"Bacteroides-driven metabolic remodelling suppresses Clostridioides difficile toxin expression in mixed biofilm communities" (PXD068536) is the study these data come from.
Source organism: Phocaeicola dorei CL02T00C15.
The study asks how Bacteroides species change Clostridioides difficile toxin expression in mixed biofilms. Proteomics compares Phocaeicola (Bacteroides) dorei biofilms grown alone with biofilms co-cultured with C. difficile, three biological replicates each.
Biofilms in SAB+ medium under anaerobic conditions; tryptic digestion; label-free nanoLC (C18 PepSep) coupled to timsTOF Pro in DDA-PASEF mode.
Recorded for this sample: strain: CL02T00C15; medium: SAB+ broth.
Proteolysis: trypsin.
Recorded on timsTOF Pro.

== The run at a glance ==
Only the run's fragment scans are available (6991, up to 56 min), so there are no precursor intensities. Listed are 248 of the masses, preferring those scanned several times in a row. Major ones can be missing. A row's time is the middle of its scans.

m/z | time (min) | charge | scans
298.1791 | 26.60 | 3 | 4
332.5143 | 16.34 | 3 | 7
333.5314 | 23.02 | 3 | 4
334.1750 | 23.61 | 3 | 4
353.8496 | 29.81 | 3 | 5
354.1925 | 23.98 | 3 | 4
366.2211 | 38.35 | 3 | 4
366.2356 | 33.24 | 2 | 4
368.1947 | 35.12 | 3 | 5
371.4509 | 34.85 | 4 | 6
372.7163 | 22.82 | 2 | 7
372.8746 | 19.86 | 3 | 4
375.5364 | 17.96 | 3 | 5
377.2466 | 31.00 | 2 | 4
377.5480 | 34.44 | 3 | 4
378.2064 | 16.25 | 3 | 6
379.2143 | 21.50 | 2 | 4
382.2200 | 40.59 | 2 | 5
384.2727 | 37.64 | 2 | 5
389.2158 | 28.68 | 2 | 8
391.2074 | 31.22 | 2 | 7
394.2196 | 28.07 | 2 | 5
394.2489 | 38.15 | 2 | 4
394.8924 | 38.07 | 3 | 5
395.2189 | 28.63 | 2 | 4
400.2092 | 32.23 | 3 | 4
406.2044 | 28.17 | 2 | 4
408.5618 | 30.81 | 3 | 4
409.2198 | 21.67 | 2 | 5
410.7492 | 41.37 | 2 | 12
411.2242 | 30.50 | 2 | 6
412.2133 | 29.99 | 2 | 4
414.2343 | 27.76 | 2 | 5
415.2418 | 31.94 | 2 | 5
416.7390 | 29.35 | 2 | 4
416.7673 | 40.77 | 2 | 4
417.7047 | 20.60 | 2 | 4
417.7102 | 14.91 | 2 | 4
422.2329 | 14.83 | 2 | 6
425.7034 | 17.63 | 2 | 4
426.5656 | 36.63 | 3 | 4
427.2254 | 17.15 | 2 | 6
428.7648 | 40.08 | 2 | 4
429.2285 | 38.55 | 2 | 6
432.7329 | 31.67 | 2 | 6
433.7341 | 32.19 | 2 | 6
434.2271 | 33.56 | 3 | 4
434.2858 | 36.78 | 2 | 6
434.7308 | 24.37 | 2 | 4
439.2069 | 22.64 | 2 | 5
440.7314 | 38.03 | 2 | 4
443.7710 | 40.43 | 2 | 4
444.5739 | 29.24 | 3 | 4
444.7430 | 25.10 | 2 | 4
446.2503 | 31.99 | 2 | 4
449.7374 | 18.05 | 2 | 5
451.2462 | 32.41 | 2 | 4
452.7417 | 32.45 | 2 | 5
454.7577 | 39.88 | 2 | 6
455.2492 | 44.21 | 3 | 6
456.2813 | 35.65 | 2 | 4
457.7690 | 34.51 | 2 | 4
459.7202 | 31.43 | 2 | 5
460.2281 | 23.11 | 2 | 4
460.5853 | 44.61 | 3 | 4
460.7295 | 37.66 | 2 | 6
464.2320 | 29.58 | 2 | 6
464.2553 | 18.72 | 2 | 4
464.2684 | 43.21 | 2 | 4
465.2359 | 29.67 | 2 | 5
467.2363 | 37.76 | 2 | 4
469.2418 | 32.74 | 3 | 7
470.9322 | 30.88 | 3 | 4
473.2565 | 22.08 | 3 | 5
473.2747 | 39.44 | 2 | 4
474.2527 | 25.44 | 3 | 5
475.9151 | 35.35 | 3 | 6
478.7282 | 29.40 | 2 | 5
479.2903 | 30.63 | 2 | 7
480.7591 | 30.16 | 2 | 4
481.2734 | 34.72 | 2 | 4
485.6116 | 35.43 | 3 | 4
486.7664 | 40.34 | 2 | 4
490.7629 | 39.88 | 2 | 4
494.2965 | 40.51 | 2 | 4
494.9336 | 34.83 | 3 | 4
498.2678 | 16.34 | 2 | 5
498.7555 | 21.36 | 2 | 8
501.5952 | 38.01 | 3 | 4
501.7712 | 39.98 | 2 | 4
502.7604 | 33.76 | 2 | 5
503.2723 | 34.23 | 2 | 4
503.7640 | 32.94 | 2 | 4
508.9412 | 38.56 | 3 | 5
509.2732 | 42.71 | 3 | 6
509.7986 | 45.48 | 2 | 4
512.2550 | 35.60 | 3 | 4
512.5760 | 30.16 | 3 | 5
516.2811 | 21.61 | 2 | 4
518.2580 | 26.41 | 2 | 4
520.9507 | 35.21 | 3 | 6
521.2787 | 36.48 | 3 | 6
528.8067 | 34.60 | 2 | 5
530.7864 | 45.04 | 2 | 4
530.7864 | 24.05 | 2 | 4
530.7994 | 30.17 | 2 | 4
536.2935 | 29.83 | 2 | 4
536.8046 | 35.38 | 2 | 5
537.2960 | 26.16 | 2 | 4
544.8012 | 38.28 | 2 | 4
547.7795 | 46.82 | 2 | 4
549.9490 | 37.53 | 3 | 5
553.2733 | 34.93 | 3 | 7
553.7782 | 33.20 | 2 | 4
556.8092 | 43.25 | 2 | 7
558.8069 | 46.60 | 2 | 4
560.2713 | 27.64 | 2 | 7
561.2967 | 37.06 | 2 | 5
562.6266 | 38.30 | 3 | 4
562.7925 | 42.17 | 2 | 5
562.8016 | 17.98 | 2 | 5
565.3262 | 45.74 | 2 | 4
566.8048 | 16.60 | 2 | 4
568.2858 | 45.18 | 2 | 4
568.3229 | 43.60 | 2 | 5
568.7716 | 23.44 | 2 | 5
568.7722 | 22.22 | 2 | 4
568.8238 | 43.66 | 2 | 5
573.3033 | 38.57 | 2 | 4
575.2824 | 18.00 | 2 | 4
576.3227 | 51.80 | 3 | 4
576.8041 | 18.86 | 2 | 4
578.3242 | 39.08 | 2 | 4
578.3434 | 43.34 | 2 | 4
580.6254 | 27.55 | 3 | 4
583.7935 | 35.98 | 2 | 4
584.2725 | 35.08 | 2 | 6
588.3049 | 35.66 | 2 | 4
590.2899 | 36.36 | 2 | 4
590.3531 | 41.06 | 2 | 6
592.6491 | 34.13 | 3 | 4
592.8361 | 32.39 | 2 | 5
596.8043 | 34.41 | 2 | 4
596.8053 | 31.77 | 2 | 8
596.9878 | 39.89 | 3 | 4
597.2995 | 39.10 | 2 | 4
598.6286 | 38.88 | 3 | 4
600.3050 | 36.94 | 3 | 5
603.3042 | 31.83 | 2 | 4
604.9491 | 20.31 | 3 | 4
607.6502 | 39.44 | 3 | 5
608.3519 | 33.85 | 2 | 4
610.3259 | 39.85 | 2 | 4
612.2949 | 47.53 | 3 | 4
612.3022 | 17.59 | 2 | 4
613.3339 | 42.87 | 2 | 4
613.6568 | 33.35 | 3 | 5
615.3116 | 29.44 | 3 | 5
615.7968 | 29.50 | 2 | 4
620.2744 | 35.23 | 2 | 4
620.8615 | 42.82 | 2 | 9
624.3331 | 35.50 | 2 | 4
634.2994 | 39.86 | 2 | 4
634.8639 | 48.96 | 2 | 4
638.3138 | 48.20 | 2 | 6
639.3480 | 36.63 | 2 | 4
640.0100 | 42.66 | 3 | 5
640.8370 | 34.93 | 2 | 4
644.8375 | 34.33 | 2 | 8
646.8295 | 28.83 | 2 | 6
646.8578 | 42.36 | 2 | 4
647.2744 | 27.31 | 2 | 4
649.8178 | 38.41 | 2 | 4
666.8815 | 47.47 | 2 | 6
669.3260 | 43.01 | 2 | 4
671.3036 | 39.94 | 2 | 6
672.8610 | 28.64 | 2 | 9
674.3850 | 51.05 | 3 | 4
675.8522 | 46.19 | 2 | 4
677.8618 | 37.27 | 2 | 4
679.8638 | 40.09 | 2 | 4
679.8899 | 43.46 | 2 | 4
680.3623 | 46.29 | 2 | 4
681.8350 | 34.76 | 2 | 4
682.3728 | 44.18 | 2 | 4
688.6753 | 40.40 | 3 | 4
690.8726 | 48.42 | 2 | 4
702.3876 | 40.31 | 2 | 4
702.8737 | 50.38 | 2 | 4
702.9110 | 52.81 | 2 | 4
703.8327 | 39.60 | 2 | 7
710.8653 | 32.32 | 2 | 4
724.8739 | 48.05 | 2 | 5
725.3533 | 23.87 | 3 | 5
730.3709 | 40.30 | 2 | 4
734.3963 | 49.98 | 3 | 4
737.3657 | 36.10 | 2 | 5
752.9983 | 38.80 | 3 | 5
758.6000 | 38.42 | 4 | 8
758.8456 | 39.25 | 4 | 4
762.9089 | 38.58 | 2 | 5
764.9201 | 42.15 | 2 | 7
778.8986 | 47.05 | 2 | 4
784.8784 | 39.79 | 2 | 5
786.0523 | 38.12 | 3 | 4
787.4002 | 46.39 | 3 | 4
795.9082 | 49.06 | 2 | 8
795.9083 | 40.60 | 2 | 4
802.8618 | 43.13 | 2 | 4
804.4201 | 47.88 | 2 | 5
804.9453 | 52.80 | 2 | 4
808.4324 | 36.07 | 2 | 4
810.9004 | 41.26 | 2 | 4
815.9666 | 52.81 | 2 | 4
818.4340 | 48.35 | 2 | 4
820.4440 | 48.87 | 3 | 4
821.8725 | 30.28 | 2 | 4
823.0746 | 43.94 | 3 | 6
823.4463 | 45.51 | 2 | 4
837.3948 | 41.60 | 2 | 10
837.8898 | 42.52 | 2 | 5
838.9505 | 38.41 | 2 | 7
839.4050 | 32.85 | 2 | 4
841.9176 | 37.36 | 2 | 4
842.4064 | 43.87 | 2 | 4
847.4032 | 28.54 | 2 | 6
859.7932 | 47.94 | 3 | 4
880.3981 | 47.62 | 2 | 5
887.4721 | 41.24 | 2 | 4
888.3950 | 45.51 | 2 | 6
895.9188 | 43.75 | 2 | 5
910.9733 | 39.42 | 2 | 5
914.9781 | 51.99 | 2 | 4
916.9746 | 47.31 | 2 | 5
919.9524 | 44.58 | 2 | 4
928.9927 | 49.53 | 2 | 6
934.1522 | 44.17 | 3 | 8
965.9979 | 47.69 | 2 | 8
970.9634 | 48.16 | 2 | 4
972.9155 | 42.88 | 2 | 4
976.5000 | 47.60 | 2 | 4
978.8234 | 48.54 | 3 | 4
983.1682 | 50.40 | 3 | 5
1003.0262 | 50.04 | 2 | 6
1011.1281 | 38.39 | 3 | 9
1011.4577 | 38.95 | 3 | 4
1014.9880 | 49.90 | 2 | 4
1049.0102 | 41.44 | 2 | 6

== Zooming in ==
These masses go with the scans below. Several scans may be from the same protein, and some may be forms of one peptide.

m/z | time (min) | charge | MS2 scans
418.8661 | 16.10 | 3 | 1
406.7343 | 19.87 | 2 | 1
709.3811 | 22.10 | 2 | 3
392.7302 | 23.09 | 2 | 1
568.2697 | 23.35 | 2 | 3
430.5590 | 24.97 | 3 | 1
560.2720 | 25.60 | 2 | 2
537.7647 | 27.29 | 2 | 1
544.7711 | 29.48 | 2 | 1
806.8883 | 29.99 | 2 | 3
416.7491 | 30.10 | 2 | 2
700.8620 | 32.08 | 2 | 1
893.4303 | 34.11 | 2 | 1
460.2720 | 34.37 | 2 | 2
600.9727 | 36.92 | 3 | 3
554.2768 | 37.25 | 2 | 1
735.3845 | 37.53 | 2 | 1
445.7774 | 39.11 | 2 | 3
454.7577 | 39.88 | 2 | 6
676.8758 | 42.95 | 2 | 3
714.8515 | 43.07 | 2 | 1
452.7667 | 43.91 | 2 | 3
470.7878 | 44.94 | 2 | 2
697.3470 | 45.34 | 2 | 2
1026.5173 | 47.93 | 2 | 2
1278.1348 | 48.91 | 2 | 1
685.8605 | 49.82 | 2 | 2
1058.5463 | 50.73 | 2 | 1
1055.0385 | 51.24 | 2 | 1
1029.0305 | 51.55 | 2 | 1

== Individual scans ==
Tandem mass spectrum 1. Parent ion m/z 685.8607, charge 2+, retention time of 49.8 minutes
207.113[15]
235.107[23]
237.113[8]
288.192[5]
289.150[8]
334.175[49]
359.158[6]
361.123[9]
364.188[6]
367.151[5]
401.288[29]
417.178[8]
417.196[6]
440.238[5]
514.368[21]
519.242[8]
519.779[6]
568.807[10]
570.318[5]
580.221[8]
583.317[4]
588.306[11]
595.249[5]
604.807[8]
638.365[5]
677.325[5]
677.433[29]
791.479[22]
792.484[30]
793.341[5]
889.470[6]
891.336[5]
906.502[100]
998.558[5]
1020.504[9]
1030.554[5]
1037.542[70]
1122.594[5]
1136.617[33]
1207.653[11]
First choice: YAVMDNYLLLR, 99%
Source protein: DUF2156 domain-containing protein (QNN11_22540, A0AA95HT31)
Ions assigned:
| m/z | ion |
|---|---|
| 207.113 | a2 |
| 235.107 | b2 |
| 334.175 | b3 |
| 401.288 | y3 |
| 417.178 | internal AVMD |
| 514.368 | y4 |
| 568.807 | y9^2 |
| 677.433 | y5 |
| 791.479 | y6 |
| 889.470 | y7-17 |
| 906.502 | y7 |
| 1020.504 | y8-17 |
| 1037.542 | y8 |
| 1136.617 | y9 |
| 1207.653 | y10 |

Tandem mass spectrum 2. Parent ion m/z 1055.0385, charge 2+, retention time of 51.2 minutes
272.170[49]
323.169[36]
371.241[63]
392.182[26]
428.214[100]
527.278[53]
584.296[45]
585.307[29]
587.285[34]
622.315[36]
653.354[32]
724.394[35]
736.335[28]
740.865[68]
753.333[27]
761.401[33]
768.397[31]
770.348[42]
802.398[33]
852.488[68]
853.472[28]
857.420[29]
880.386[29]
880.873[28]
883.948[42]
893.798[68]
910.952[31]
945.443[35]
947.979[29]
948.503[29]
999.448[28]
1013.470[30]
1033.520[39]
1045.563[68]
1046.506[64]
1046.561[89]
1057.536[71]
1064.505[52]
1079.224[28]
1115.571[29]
First choice: TIEWGNSYLPSEYVVVPR, 90%
Source protein: Choloylglycine hydrolase (CE91St7_30080, A0A076IM21)
Ions assigned:
| m/z | ion |
|---|---|
| 272.170 | y2 |
| 371.241 | y3 |
| 392.182 | internal EYV |
| 587.285 | b5 |
| 770.348 | b7-18 |
| 947.979 | y16^2 |
| 948.503 | y8 |
| 1045.563 | y9 |
| 1046.506 | p-17^2 |
| 1046.561 | y9+i |
| 1064.505 | b9 |

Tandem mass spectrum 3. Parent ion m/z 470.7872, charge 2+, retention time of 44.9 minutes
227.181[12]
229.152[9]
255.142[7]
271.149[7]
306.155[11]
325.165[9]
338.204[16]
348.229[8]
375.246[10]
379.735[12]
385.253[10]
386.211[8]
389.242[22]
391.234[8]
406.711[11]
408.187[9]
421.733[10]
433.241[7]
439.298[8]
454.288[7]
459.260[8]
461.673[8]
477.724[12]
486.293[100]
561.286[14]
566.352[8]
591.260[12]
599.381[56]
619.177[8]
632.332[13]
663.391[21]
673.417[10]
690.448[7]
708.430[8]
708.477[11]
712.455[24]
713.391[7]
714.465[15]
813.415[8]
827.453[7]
First choice: DLIIPIEK, 98%
Source protein: Iron-sulfur cluster carrier protein (CE91St7_03020, A0AA37KBZ3)
Ions assigned:
| m/z | ion |
|---|---|
| 389.242 | y3 |
| 486.293 | y4 |
| 599.381 | y5 |
| 712.455 | y6 |

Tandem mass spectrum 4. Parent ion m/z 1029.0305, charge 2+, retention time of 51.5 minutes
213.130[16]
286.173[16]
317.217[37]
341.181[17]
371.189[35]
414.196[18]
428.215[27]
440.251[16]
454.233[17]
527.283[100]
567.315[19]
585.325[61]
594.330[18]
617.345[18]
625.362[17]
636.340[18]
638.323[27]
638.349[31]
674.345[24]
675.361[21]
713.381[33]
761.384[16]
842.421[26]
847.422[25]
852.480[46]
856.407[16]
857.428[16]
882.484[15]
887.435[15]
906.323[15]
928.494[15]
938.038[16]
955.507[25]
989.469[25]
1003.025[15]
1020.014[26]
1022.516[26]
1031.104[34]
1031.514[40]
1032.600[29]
First choice: GILTAEGAEIINEENWGLK, 90%
Source protein: Small ribosomal subunit protein bS6 (rpsF, A0A076IVA0)
Ions assigned:
| m/z | ion |
|---|---|
| 317.217 | y3 |
| 371.189 | internal GAEI |
| 567.315 | b6-18 |
| 585.325 | b6 |
| 617.345 | y5 |
| 713.381 | b8 |
| 842.421 | b9 |
| 857.428 | y7-18 |
| 887.435 | y16^2 |
| 955.507 | b10 |
| 989.469 | y8 |
| 1020.014 | p-18^2 |

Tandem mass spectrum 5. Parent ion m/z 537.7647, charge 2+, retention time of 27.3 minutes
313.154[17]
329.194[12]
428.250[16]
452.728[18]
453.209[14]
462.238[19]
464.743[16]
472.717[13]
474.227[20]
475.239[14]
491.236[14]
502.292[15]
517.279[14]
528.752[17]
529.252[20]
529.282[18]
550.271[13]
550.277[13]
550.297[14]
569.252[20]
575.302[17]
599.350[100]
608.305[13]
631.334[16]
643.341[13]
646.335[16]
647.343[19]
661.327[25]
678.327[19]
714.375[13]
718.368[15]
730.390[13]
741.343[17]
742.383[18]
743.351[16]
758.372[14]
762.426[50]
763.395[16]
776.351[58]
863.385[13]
First choice: ADIEAVM[Oxidation]PGR, 90%
Source protein: DUF2156 domain-containing protein (QNN11_22540, A0AA95HT31)
Ions assigned:
| m/z | ion |
|---|---|
| 329.194 | y3 |
| 528.752 | p-18^2 |
| 529.252 | p-17^2 |
| 575.302 | y5 |
| 646.335 | y6 |

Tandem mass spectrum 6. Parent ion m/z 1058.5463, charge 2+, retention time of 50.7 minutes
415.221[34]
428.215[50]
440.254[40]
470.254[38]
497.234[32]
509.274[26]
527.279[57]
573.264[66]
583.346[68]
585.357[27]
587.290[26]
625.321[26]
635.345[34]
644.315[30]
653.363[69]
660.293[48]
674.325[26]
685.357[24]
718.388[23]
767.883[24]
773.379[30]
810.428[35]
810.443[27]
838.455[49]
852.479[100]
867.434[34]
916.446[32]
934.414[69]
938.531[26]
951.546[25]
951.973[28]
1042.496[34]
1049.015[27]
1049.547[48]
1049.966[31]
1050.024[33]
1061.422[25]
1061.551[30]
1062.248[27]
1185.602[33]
First choice: LLAGDLPTGVASTFISPDGER, 90%
Source protein: Adenosine kinase (FSA04_19090, A0A5C6KUW2)
Ions assigned:
| m/z | ion |
|---|---|
| 470.254 | b5 |
| 573.264 | y5 |
| 583.346 | b6 |
| 660.293 | y6 |
| 773.379 | y7 |
| 838.455 | b9 |
| 1049.547 | p-18^2 |
| 1050.024 | p-17^2 |

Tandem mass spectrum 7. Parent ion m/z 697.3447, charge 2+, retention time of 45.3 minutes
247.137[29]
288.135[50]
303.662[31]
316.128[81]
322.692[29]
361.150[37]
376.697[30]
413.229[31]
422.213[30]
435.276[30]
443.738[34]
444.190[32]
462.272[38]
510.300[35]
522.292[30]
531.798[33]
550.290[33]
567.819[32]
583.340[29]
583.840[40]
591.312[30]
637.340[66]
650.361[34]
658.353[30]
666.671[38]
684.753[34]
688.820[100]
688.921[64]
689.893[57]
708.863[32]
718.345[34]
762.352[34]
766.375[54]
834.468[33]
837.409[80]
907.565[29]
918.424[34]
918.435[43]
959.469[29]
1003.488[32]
First choice: WEQLAESDFIR, 99%
Source protein: DUF3256 family protein (DWW04_18770, A0A412YX01)
Ions assigned:
| m/z | ion |
|---|---|
| 288.135 | a2 |
| 316.128 | b2 |
| 435.276 | y3 |
| 444.190 | b3 |
| 550.290 | y4 |
| 637.340 | y5 |
| 688.820 | p-17^2 |
| 766.375 | y6 |
| 837.409 | y7 |

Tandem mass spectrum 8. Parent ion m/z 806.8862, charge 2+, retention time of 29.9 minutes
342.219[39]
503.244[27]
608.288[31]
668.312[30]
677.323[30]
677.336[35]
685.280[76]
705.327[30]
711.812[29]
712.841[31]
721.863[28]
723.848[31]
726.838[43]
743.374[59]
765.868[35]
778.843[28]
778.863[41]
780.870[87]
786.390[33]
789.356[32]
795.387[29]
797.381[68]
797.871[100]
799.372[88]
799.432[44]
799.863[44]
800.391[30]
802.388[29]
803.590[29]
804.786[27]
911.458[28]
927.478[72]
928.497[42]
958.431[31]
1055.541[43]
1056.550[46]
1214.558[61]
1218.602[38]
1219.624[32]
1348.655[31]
First choice: not identified

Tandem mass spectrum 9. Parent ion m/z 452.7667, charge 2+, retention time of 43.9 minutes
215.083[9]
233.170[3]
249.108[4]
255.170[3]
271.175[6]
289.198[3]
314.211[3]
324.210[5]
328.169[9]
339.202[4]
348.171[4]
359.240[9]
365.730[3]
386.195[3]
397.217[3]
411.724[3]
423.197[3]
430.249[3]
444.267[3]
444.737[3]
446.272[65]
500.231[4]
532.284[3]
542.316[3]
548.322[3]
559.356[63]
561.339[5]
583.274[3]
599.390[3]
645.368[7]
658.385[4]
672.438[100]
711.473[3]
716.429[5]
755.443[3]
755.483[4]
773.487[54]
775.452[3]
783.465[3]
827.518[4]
First choice: MTLISALR, 99%
Source protein: Beta sliding clamp (CE91St7_32870, A0AA37KHK1)
Ions assigned:
| m/z | ion |
|---|---|
| 215.083 | b2-18 |
| 271.175 | y2-17 |
| 328.169 | b3-18 |
| 359.240 | y3 |
| 446.272 | y4 |
| 559.356 | y5 |
| 672.438 | y6 |
| 755.483 | y7-18 |
| 773.487 | y7 |

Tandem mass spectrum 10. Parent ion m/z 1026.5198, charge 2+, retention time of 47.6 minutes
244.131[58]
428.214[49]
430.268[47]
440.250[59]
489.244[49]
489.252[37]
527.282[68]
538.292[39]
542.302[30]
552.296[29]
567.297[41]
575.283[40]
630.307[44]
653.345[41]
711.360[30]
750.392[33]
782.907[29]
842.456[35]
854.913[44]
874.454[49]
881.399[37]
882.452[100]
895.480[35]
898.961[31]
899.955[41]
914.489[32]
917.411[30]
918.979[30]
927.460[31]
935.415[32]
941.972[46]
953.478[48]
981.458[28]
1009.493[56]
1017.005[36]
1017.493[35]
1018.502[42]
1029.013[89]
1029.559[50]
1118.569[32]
First choice: no reliable match

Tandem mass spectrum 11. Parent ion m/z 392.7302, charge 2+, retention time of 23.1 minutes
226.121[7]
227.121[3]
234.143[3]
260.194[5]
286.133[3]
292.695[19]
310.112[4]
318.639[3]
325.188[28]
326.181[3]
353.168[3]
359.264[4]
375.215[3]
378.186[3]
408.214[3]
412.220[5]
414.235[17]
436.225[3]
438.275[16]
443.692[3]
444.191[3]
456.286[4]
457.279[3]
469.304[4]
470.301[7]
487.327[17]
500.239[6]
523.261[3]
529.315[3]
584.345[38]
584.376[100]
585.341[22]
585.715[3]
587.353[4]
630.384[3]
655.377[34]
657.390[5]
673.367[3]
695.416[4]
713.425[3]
First choice: AEPQVIK, 99%
Source protein: Small ribosomal subunit protein bS6 (rpsF, A0A076IVA0)
Ions assigned:
| m/z | ion |
|---|---|
| 260.194 | y2 |
| 292.695 | y5^2 |
| 325.188 | internal PQV |
| 359.264 | y3 |
| 438.275 | internal PQVI |
| 470.301 | y4-17 |
| 487.327 | y4 |
| 584.376 | y5 |
| 695.416 | y6-18 |
| 713.425 | y6 |

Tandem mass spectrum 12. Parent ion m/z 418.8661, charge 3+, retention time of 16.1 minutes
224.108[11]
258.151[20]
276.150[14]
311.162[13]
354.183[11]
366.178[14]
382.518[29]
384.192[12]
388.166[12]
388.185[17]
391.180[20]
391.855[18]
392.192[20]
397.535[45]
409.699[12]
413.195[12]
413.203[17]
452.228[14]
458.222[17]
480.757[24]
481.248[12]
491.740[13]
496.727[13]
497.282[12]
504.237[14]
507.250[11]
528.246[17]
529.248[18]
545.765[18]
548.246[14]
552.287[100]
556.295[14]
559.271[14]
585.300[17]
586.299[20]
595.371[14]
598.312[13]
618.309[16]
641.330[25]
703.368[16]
First choice: M[Oxidation]EHTVIHDEK, 90%
Source protein: N-acetyltransferase (CE91St7_24240, A0A076J4V4)
Ions assigned:
| m/z | ion |
|---|---|
| 276.150 | y2 |
| 391.180 | y3 |
| 413.195 | p-17^3 |
| 480.757 | y8-18^2 |
| 481.248 | y8-17^2 |
| 528.246 | y4 |
| 545.765 | y9-17^2 |
| 641.330 | y5 |

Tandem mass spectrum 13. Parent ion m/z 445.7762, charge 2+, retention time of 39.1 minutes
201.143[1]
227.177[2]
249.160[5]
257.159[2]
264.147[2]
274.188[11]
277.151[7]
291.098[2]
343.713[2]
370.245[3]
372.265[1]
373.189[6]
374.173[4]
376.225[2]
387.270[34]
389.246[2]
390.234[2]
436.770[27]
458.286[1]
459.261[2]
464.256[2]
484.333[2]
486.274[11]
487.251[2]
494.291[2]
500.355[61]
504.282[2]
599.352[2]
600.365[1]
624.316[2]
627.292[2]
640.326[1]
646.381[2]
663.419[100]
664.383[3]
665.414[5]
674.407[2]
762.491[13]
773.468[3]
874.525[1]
First choice: QVYLIVR, 99%
Source protein: Thioredoxin reductase (trxB, A0A076IPG9)
Ions assigned:
| m/z | ion |
|---|---|
| 227.177 | internal LI |
| 257.159 | y2-17 |
| 274.188 | y2 |
| 370.245 | y3-17 |
| 373.189 | b3-18 |
| 374.173 | b3-17 |
| 376.225 | internal VYL |
| 387.270 | y3 |
| 436.770 | p-18^2 |
| 486.274 | b4-18 |
| 487.251 | b4-17 |
| 500.355 | y4 |
| 504.282 | b4 |
| 599.352 | b5-18 |
| 663.419 | y5 |
| 762.491 | y6 |

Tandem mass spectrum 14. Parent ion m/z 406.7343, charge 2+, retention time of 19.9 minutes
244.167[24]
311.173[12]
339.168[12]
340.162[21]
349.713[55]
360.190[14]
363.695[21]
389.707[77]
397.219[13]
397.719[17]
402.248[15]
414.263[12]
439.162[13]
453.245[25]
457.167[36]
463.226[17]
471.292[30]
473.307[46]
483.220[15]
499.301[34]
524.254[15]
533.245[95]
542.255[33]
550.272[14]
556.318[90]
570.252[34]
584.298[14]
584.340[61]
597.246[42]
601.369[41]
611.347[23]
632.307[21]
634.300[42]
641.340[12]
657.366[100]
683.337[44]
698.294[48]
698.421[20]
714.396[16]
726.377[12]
First choice: NPQGGIVK, 90%
Source protein: Large ribosomal subunit protein uL24 (rplX, A0A5C6KQQ3)
Ions assigned:
| m/z | ion |
|---|---|
| 340.162 | b3 |
| 349.713 | y7^2 |
| 453.245 | internal PQGGI |
| 473.307 | y5 |
| 584.340 | y6-17 |
| 601.369 | y6 |
| 698.421 | y7 |

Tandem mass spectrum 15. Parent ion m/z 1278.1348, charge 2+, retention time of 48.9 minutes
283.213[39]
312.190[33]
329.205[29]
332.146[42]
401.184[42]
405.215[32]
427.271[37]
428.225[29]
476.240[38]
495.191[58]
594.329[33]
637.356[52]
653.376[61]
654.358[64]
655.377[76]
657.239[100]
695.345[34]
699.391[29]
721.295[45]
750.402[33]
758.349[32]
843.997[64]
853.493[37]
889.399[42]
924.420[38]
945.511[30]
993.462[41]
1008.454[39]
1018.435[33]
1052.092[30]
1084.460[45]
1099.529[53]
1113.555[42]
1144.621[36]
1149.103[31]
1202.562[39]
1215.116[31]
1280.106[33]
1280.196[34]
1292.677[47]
First choice: EEYGIEPAAAAVAVAAGPAAGAAAAEEK, 60%
Source protein: Large ribosomal subunit protein bL12 (rplL, A0A076IUH2), if the peptide is right
Ions assigned:
| m/z | ion |
|---|---|
| 476.240 | y4 |
| 721.295 | b6 |
| 889.399 | b8 |
| 1113.555 | y13 |
| 1149.103 | y26^2 |

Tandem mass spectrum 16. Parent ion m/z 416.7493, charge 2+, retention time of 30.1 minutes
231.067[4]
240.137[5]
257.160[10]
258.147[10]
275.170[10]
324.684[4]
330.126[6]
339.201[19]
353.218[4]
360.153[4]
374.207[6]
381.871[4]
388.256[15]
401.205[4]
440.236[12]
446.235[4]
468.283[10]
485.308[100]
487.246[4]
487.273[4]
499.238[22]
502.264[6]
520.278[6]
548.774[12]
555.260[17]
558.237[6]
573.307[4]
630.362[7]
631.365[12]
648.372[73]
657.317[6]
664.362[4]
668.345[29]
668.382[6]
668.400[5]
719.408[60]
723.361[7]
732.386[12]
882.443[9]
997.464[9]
First choice: LAYPIQK, 99%
Source protein: Small ribosomal subunit protein bS6 (rpsF, A0A076IVA0)
Ions assigned:
| m/z | ion |
|---|---|
| 257.160 | y2-18 |
| 258.147 | y2-17 |
| 275.170 | y2 |
| 324.684 | y5^2 |
| 339.201 | internal PIQ |
| 374.207 | internal YPI |
| 388.256 | y3 |
| 468.283 | y4-17 |
| 485.308 | y4 |
| 502.264 | internal YPIQ |
| 648.372 | y5 |
| 668.382 | b6-18 |
| 719.408 | y6 |

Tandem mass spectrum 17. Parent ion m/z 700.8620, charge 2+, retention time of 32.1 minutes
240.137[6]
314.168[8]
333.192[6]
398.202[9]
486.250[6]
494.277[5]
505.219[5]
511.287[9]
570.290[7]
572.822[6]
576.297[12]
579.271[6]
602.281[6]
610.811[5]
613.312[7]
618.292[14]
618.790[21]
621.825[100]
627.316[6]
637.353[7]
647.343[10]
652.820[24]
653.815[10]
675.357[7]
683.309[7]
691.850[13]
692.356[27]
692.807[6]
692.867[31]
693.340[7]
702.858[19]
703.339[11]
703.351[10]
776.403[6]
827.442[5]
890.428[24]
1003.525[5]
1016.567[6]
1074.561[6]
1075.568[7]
First choice: GTPAALNENSITGR, 99%
Source protein: Iron-sulfur cluster carrier protein (CE91St7_03020, A0AA37KBZ3)
Ions assigned:
| m/z | ion |
|---|---|
| 333.192 | y3 |
| 398.202 | b5 |
| 511.287 | b6 |
| 613.312 | y12-17^2 |
| 621.825 | y12^2 |
| 647.343 | y6 |
| 691.850 | p-18^2 |
| 692.356 | p-17^2 |
| 776.403 | y7 |
| 890.428 | y8 |
| 1003.525 | y9 |
| 1074.561 | y10 |
| 1075.568 | y10+i |

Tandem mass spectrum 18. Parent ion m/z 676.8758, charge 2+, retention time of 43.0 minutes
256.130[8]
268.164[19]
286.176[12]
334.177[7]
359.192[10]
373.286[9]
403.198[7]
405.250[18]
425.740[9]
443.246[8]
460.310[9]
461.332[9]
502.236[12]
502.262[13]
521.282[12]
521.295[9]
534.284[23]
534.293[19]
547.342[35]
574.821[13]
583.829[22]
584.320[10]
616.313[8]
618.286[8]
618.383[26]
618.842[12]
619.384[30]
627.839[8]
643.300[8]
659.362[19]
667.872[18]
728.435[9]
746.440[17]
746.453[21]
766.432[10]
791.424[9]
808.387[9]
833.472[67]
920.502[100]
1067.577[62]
First choice: VSVFSSQASSLIK, 99%
Source protein: Beta sliding clamp (CE91St7_32870, A0AA37KHK1)
Ions assigned:
| m/z | ion |
|---|---|
| 268.164 | b3-18 |
| 286.176 | b3 |
| 334.177 | internal SVF |
| 359.192 | internal ASSL |
| 373.286 | y3 |
| 460.310 | y4 |
| 502.262 | b5-18 |
| 534.293 | y10^2 |
| 547.342 | y5 |
| 574.821 | y11-18^2 |
| 583.829 | y11^2 |
| 618.383 | y6 |
| 667.872 | p-18^2 |
| 728.435 | y7-18 |
| 746.440 | y7 |
| 833.472 | y8 |
| 920.502 | y9 |
| 1067.577 | y10 |

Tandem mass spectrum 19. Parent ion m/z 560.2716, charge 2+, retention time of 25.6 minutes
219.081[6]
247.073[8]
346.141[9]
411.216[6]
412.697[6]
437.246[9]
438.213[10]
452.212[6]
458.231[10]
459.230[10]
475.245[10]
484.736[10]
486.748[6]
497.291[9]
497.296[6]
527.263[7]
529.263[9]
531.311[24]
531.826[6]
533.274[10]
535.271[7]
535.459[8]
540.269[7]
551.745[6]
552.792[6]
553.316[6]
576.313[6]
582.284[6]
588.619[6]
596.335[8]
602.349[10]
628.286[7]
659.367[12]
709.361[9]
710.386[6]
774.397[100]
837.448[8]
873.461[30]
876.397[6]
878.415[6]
First choice: DMVDGAPSTVK, 99%
Source protein: Large ribosomal subunit protein bL12 (rplL, A0A076IUH2)
Ions assigned:
| m/z | ion |
|---|---|
| 219.081 | a2 |
| 247.073 | b2 |
| 346.141 | b3 |
| 531.311 | y5 |
| 602.349 | y6 |
| 659.367 | y7 |
| 774.397 | y8 |
| 873.461 | y9 |

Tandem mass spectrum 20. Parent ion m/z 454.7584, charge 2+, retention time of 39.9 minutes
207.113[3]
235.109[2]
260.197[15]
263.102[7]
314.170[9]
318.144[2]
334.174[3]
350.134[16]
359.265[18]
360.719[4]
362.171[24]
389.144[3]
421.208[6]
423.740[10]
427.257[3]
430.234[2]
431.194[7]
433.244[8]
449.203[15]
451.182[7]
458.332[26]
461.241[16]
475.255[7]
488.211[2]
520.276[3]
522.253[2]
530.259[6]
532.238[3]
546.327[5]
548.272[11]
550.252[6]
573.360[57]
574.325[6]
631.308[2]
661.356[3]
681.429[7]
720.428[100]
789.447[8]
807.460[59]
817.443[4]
First choice: TSFDVVLK, 99%
Source protein: Large ribosomal subunit protein bL12 (rplL, A0A076IUH2)
Ions assigned:
| m/z | ion |
|---|---|
| 207.113 | internal SF-28 |
| 235.109 | internal SF |
| 260.197 | y2 |
| 263.102 | internal FD |
| 314.170 | internal DVV |
| 318.144 | b3-18 |
| 350.134 | internal SFD |
| 359.265 | y3 |
| 360.719 | y6^2 |
| 362.171 | internal FDV |
| 427.257 | internal DVVL |
| 449.203 | internal SFDV |
| 451.182 | b4 |
| 458.332 | y4 |
| 461.241 | internal FDVV |
| 522.253 | a5 |
| 532.238 | b5-18 |
| 550.252 | b5 |
| 573.360 | y5 |
| 631.308 | b6-18 |
| 720.428 | y6 |
| 789.447 | y7-18 |
| 807.460 | y7 |

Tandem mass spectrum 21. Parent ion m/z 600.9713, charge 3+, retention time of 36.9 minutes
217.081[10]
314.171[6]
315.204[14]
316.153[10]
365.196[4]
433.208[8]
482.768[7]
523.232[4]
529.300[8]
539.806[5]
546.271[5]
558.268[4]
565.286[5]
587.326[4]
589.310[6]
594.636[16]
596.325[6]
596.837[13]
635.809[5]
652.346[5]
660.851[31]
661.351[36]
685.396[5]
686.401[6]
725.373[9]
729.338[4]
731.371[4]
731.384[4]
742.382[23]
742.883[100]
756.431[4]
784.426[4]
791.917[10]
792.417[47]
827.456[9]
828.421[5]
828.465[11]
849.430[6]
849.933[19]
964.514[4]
First choice: no peptide assigned

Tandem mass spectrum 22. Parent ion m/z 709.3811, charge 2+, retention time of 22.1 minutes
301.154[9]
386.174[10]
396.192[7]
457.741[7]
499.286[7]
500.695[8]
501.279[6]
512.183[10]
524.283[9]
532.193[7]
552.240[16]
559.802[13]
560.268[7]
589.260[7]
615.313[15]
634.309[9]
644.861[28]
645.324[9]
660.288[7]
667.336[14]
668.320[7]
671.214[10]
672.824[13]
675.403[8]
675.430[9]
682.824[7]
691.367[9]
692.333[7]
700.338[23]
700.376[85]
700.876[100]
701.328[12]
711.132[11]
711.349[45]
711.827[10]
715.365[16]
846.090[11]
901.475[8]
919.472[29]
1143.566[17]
First choice: EGLAKDEAESLKK, 99%
Source protein: Large ribosomal subunit protein bL12 (rplL, A0A076IUH2)
Ions assigned:
| m/z | ion |
|---|---|
| 499.286 | b5 |
| 524.283 | y9^2 |
| 559.802 | y10^2 |
| 644.861 | y12^2 |
| 675.403 | y6 |
| 700.376 | p-18^2 |
| 700.876 | p-17^2 |
| 901.475 | y8-18 |
| 919.472 | y8 |
| 1143.566 | b11 |

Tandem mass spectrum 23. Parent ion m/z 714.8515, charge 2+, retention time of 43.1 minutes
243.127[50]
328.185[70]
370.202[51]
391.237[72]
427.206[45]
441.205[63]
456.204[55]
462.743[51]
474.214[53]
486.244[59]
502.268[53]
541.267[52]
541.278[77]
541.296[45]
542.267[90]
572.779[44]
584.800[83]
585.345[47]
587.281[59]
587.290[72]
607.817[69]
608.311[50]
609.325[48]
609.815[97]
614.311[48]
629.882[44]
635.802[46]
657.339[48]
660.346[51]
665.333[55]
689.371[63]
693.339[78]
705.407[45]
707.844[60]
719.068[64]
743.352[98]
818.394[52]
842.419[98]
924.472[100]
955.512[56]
First choice: GVGEMIVMAPDGPR, 90%
Source protein: 5'-nucleotidase SurE (surE, A0A076IXP0)
Ions assigned:
| m/z | ion |
|---|---|
| 541.278 | y5 |
| 587.290 | b6 |
| 608.311 | y11^2 |
| 743.352 | y7 |
| 842.419 | y8 |
| 955.512 | y9 |

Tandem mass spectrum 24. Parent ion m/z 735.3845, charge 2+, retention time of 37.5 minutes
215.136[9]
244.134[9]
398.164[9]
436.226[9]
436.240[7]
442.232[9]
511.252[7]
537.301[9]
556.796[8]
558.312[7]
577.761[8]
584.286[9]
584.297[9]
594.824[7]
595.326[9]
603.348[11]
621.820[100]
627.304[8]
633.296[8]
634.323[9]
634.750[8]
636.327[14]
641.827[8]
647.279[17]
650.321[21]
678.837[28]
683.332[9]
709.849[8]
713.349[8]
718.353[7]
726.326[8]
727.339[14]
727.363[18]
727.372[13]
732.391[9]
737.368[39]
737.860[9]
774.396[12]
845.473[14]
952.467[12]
First choice: INPDNALELTNQK, 90%
Source protein: Nucleoside triphosphate pyrophosphohydrolase (mazG, A0A4V2WZ70)
Ions assigned:
| m/z | ion |
|---|---|
| 398.164 | internal PDNA |
| 511.252 | internal PDNAL |
| 603.348 | y5 |
| 621.820 | y11^2 |
| 678.837 | y12^2 |
| 732.391 | y6 |
| 845.473 | y7 |

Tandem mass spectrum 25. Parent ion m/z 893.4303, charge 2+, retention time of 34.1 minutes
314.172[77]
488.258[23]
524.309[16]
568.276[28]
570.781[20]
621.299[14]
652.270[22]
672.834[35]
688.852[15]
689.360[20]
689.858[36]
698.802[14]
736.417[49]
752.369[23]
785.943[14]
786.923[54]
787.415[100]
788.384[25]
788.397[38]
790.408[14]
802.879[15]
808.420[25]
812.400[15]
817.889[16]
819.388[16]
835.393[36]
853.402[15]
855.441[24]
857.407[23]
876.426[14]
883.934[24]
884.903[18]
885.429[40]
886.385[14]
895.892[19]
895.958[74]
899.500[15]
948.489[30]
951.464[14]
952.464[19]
First choice: YPNYNSVIPQDNPHK, 60%
Source protein: Beta sliding clamp (CE91St7_32870, A0AA37KHK1), if the peptide is right
Ions assigned:
| m/z | ion |
|---|---|
| 652.270 | b5 |
| 802.879 | y14-18^2 |
| 835.393 | y7 |
| 884.903 | p-17^2 |
| 948.489 | y8 |
| 951.464 | b8 |

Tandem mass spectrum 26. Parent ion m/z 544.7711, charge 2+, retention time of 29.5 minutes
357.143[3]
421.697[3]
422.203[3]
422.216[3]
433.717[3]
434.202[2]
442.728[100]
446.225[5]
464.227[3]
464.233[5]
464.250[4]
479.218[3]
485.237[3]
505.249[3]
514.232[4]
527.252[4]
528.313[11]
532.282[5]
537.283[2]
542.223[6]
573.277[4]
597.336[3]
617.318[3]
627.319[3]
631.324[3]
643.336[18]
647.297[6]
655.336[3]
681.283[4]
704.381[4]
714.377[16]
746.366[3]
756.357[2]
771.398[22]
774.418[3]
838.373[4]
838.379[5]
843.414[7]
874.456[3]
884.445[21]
First choice: AENKENIDR, 60%
Source protein: Uncharacterized protein (E1I98_06315, A0A4R4GH14), if the peptide is right
Ions assigned:
| m/z | ion |
|---|---|
| 774.418 | y6 |

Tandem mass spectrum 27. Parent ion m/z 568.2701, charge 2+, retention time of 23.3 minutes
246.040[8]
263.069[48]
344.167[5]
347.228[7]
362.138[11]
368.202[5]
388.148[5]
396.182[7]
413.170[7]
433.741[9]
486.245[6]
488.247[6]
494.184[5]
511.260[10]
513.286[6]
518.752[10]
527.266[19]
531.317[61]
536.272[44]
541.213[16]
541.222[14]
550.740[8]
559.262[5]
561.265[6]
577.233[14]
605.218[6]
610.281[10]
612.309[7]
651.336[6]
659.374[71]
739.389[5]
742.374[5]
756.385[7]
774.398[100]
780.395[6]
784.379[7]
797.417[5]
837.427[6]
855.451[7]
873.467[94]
Relative to scan 19, the neutral mass is about 16.00 Da heavier. Shared peaks include scan 19's y5, y7, y8 and y9. Moved by the same mass: that scan's b2 to 263.069, b3 to 362.138.
First choice: DM[Oxidation]VDGAPSTVK, 99%
Source protein: Large ribosomal subunit protein bL12 (rplL, A0A076IUH2)
Ions assigned:
| m/z | ion |
|---|---|
| 263.069 | b2 |
| 347.228 | y3 |
| 362.138 | b3 |
| 413.170 | b4-64 |
| 531.317 | y5 |
| 536.272 | p-64^2 |
| 541.222 | b6-64 |
| 559.262 | p-18^2 |
| 605.218 | b6 |
| 659.374 | y7 |
| 756.385 | y8-18 |
| 774.398 | y8 |
| 855.451 | y9-18 |
| 873.467 | y9 |

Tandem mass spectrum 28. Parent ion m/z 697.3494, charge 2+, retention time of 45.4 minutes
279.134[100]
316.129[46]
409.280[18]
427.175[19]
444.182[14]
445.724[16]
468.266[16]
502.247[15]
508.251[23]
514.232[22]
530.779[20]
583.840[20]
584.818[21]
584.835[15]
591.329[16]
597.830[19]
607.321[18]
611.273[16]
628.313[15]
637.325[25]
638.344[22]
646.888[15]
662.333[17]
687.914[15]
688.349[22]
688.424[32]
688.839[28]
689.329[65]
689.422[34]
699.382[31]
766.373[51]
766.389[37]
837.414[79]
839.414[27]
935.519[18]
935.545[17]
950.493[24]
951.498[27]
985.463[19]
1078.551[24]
The same precursor as scan 7 and at about the same time. The peaks in common include scan 7's b2, b3, y5, y6 and y7.
First choice: WEQLAESDFIR, 90%
Source protein: DUF3256 family protein (DWW04_18770, A0A412YX01)
Ions assigned:
| m/z | ion |
|---|---|
| 316.129 | b2 |
| 444.182 | b3 |
| 530.779 | y9-18^2 |
| 611.273 | b5-17 |
| 628.313 | b5 |
| 637.325 | y5 |
| 688.349 | p-18^2 |
| 688.839 | p-17^2 |
| 766.373 | y6 |
| 837.414 | y7 |
| 950.493 | y8 |
| 951.498 | y8+i |
| 1078.551 | y9 |

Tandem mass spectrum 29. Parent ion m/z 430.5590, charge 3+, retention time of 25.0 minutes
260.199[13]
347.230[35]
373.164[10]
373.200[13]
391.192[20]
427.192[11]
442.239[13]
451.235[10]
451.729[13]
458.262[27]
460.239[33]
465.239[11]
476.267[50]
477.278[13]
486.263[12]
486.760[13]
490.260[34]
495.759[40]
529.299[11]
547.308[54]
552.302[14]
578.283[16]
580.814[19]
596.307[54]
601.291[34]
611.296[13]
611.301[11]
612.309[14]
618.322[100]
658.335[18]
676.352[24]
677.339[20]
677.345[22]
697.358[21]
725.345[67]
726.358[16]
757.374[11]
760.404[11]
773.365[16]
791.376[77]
Relative to scan 22, the neutral mass is about 128.09 Da lighter. Moved by the same mass, divided by the ion's charge: that scan's y6 to 547.308 (y5 here), y8 to 791.376 (y7 here), y9^2 to 460.239 (y8^2 here), y10^2 to 495.759 (y9^2 here), y12^2 to 580.814 (y11^2 here).
First choice: EGLAKDEAESLK, 99%
Source protein: Large ribosomal subunit protein bL12 (rplL, A0A076IUH2)
Ions assigned:
| m/z | ion |
|---|---|
| 260.199 | y2 |
| 347.230 | y3 |
| 451.235 | y8-18^2 |
| 451.729 | y8-17^2 |
| 458.262 | y4-18 |
| 460.239 | y8^2 |
| 476.267 | y4 |
| 486.760 | y9-18^2 |
| 495.759 | y9^2 |
| 529.299 | y5-18 |
| 547.308 | y5 |
| 552.302 | y10^2 |
| 580.814 | y11^2 |
| 596.307 | b6-18 |
| 658.335 | y6-18 |
| 676.352 | y6 |
| 725.345 | b7-18 |
| 773.365 | y7-18 |
| 791.376 | y7 |

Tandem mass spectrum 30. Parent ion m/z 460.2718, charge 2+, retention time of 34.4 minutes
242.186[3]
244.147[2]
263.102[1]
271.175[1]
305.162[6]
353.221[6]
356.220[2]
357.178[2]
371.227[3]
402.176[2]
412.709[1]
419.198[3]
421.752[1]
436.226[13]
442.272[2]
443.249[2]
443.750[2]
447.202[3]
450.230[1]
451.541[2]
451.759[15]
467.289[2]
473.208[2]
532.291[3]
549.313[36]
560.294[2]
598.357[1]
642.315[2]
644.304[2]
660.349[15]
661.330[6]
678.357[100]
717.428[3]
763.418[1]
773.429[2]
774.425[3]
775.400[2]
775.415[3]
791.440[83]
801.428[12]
First choice: KLEINFR, 99%
Source protein: Small ribosomal subunit protein bS6 (rpsF, A0A076IVA0)
Ions assigned:
| m/z | ion |
|---|---|
| 242.186 | b2 |
| 305.162 | y2-17 |
| 353.221 | b3-18 |
| 356.220 | internal LEI |
| 357.178 | internal EIN |
| 371.227 | b3 |
| 419.198 | y3-17 |
| 436.226 | y3 |
| 451.759 | p-17^2 |
| 467.289 | b4-17 |
| 532.291 | y4-17 |
| 549.313 | y4 |
| 598.357 | b5 |
| 660.349 | y5-18 |
| 661.330 | y5-17 |
| 678.357 | y5 |
| 773.429 | y6-18 |
| 791.440 | y6 |

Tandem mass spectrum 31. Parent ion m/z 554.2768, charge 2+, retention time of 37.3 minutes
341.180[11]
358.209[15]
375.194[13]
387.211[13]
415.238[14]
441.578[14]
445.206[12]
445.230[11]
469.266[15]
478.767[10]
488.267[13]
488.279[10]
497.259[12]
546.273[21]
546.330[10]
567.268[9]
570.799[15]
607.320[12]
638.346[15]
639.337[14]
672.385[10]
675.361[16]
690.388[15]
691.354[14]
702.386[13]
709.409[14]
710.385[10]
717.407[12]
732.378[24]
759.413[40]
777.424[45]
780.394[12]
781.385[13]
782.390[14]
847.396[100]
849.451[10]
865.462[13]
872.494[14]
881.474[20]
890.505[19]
First choice: FLDSVMGPNK, 99%
Source protein: DUF5458 family protein (RVH45_22505, A0AAE4LY23)
Ions assigned:
| m/z | ion |
|---|---|
| 341.180 | y3-17 |
| 358.209 | y3 |
| 415.238 | y4 |
| 445.206 | b4-18 |
| 546.273 | y5 |
| 732.378 | y7 |
| 847.396 | b8 |

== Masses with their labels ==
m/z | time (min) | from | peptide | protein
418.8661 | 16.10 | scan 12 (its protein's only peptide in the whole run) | M[Oxidation]EHTVIHDEK | N-acetyltransferase (A0A076J4V4) (rests on one peptide)
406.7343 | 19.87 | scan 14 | NPQGGIVK | rplX
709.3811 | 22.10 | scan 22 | EGLAKDEAESLKK | rplL
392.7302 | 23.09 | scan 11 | AEPQVIK | rpsF
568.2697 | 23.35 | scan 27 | DM[Oxidation]VDGAPSTVK | rplL
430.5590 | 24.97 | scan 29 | EGLAKDEAESLK | rplL
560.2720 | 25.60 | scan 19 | DMVDGAPSTVK | rplL
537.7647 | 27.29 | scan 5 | ADIEAVM[Oxidation]PGR | DUF2156 domain-containing protein (A0AA95HT31)
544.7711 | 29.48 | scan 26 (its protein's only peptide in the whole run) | AENKENIDR (uncertain) | Uncharacterized protein (A0A4R4GH14), if the peptide is right (rests on one peptide)
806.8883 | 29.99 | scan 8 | not assigned | -
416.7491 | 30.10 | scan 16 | LAYPIQK | rpsF
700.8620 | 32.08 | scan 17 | GTPAALNENSITGR | Iron-sulfur cluster carrier protein (A0AA37KBZ3)
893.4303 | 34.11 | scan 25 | YPNYNSVIPQDNPHK (uncertain) | Beta sliding clamp (A0AA37KHK1), if the peptide is right
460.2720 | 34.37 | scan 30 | KLEINFR | rpsF
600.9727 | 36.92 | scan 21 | not assigned | -
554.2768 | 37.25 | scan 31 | FLDSVMGPNK | DUF5458 family protein (A0AAE4LY23)
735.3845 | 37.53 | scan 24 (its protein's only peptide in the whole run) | INPDNALELTNQK | mazG (rests on one peptide)
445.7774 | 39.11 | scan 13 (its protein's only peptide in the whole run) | QVYLIVR | trxB (rests on one peptide)
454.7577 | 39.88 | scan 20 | TSFDVVLK | rplL
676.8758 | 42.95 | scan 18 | VSVFSSQASSLIK | Beta sliding clamp (A0AA37KHK1)
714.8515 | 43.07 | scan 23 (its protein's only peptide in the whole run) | GVGEMIVMAPDGPR | surE (rests on one peptide)
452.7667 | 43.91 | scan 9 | MTLISALR | Beta sliding clamp (A0AA37KHK1)
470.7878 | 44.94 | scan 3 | DLIIPIEK | Iron-sulfur cluster carrier protein (A0AA37KBZ3)
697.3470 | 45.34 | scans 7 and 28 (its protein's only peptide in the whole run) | WEQLAESDFIR | DUF3256 family protein (A0A412YX01) (rests on one peptide)
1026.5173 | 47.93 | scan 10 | not assigned | -
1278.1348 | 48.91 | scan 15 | EEYGIEPAAAAVAVAAGPAAGAAAAEEK (uncertain) | rplL, if the peptide is right
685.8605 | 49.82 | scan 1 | YAVMDNYLLLR | DUF2156 domain-containing protein (A0AA95HT31)
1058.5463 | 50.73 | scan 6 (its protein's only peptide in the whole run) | LLAGDLPTGVASTFISPDGER | Adenosine kinase (A0A5C6KUW2) (rests on one peptide)
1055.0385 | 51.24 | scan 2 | TIEWGNSYLPSEYVVVPR | Choloylglycine hydrolase (A0A076IM21)
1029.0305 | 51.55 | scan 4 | GILTAEGAEIINEENWGLK | rpsF

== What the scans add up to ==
- Scans 1 and 5: 2 peptides of DUF2156 domain-containing protein (QNN11_22540, A0AA95HT31). These scans cover residues 45-55 and 102-111 of its 300 residues.
- Scans 3 and 17: 2 peptides of Iron-sulfur cluster carrier protein (CE91St7_03020, A0AA37KBZ3). These scans cover residues 163-170 and 324-337 of its 367 residues.
- Scans 4, 11, 16 and 30: 4 peptides of Small ribosomal subunit protein bS6 (rpsF, A0A076IVA0). These scans cover residues 28-46, 48-54 and 67-80 of its 114 residues.
- Scans 9 and 18: 2 peptides of Beta sliding clamp (CE91St7_32870, A0AA37KHK1). These scans cover residues 229-236 and 238-250 of its 340 residues. Scan 25 may belong here too.
- Scans 19, 20, 22, 27 and 29: 4 peptides of Large ribosomal subunit protein bL12 (rplL, A0A076IUH2). These scans cover residues 56-63 and 89-112 of its 124 residues. Scan 15 may belong here too.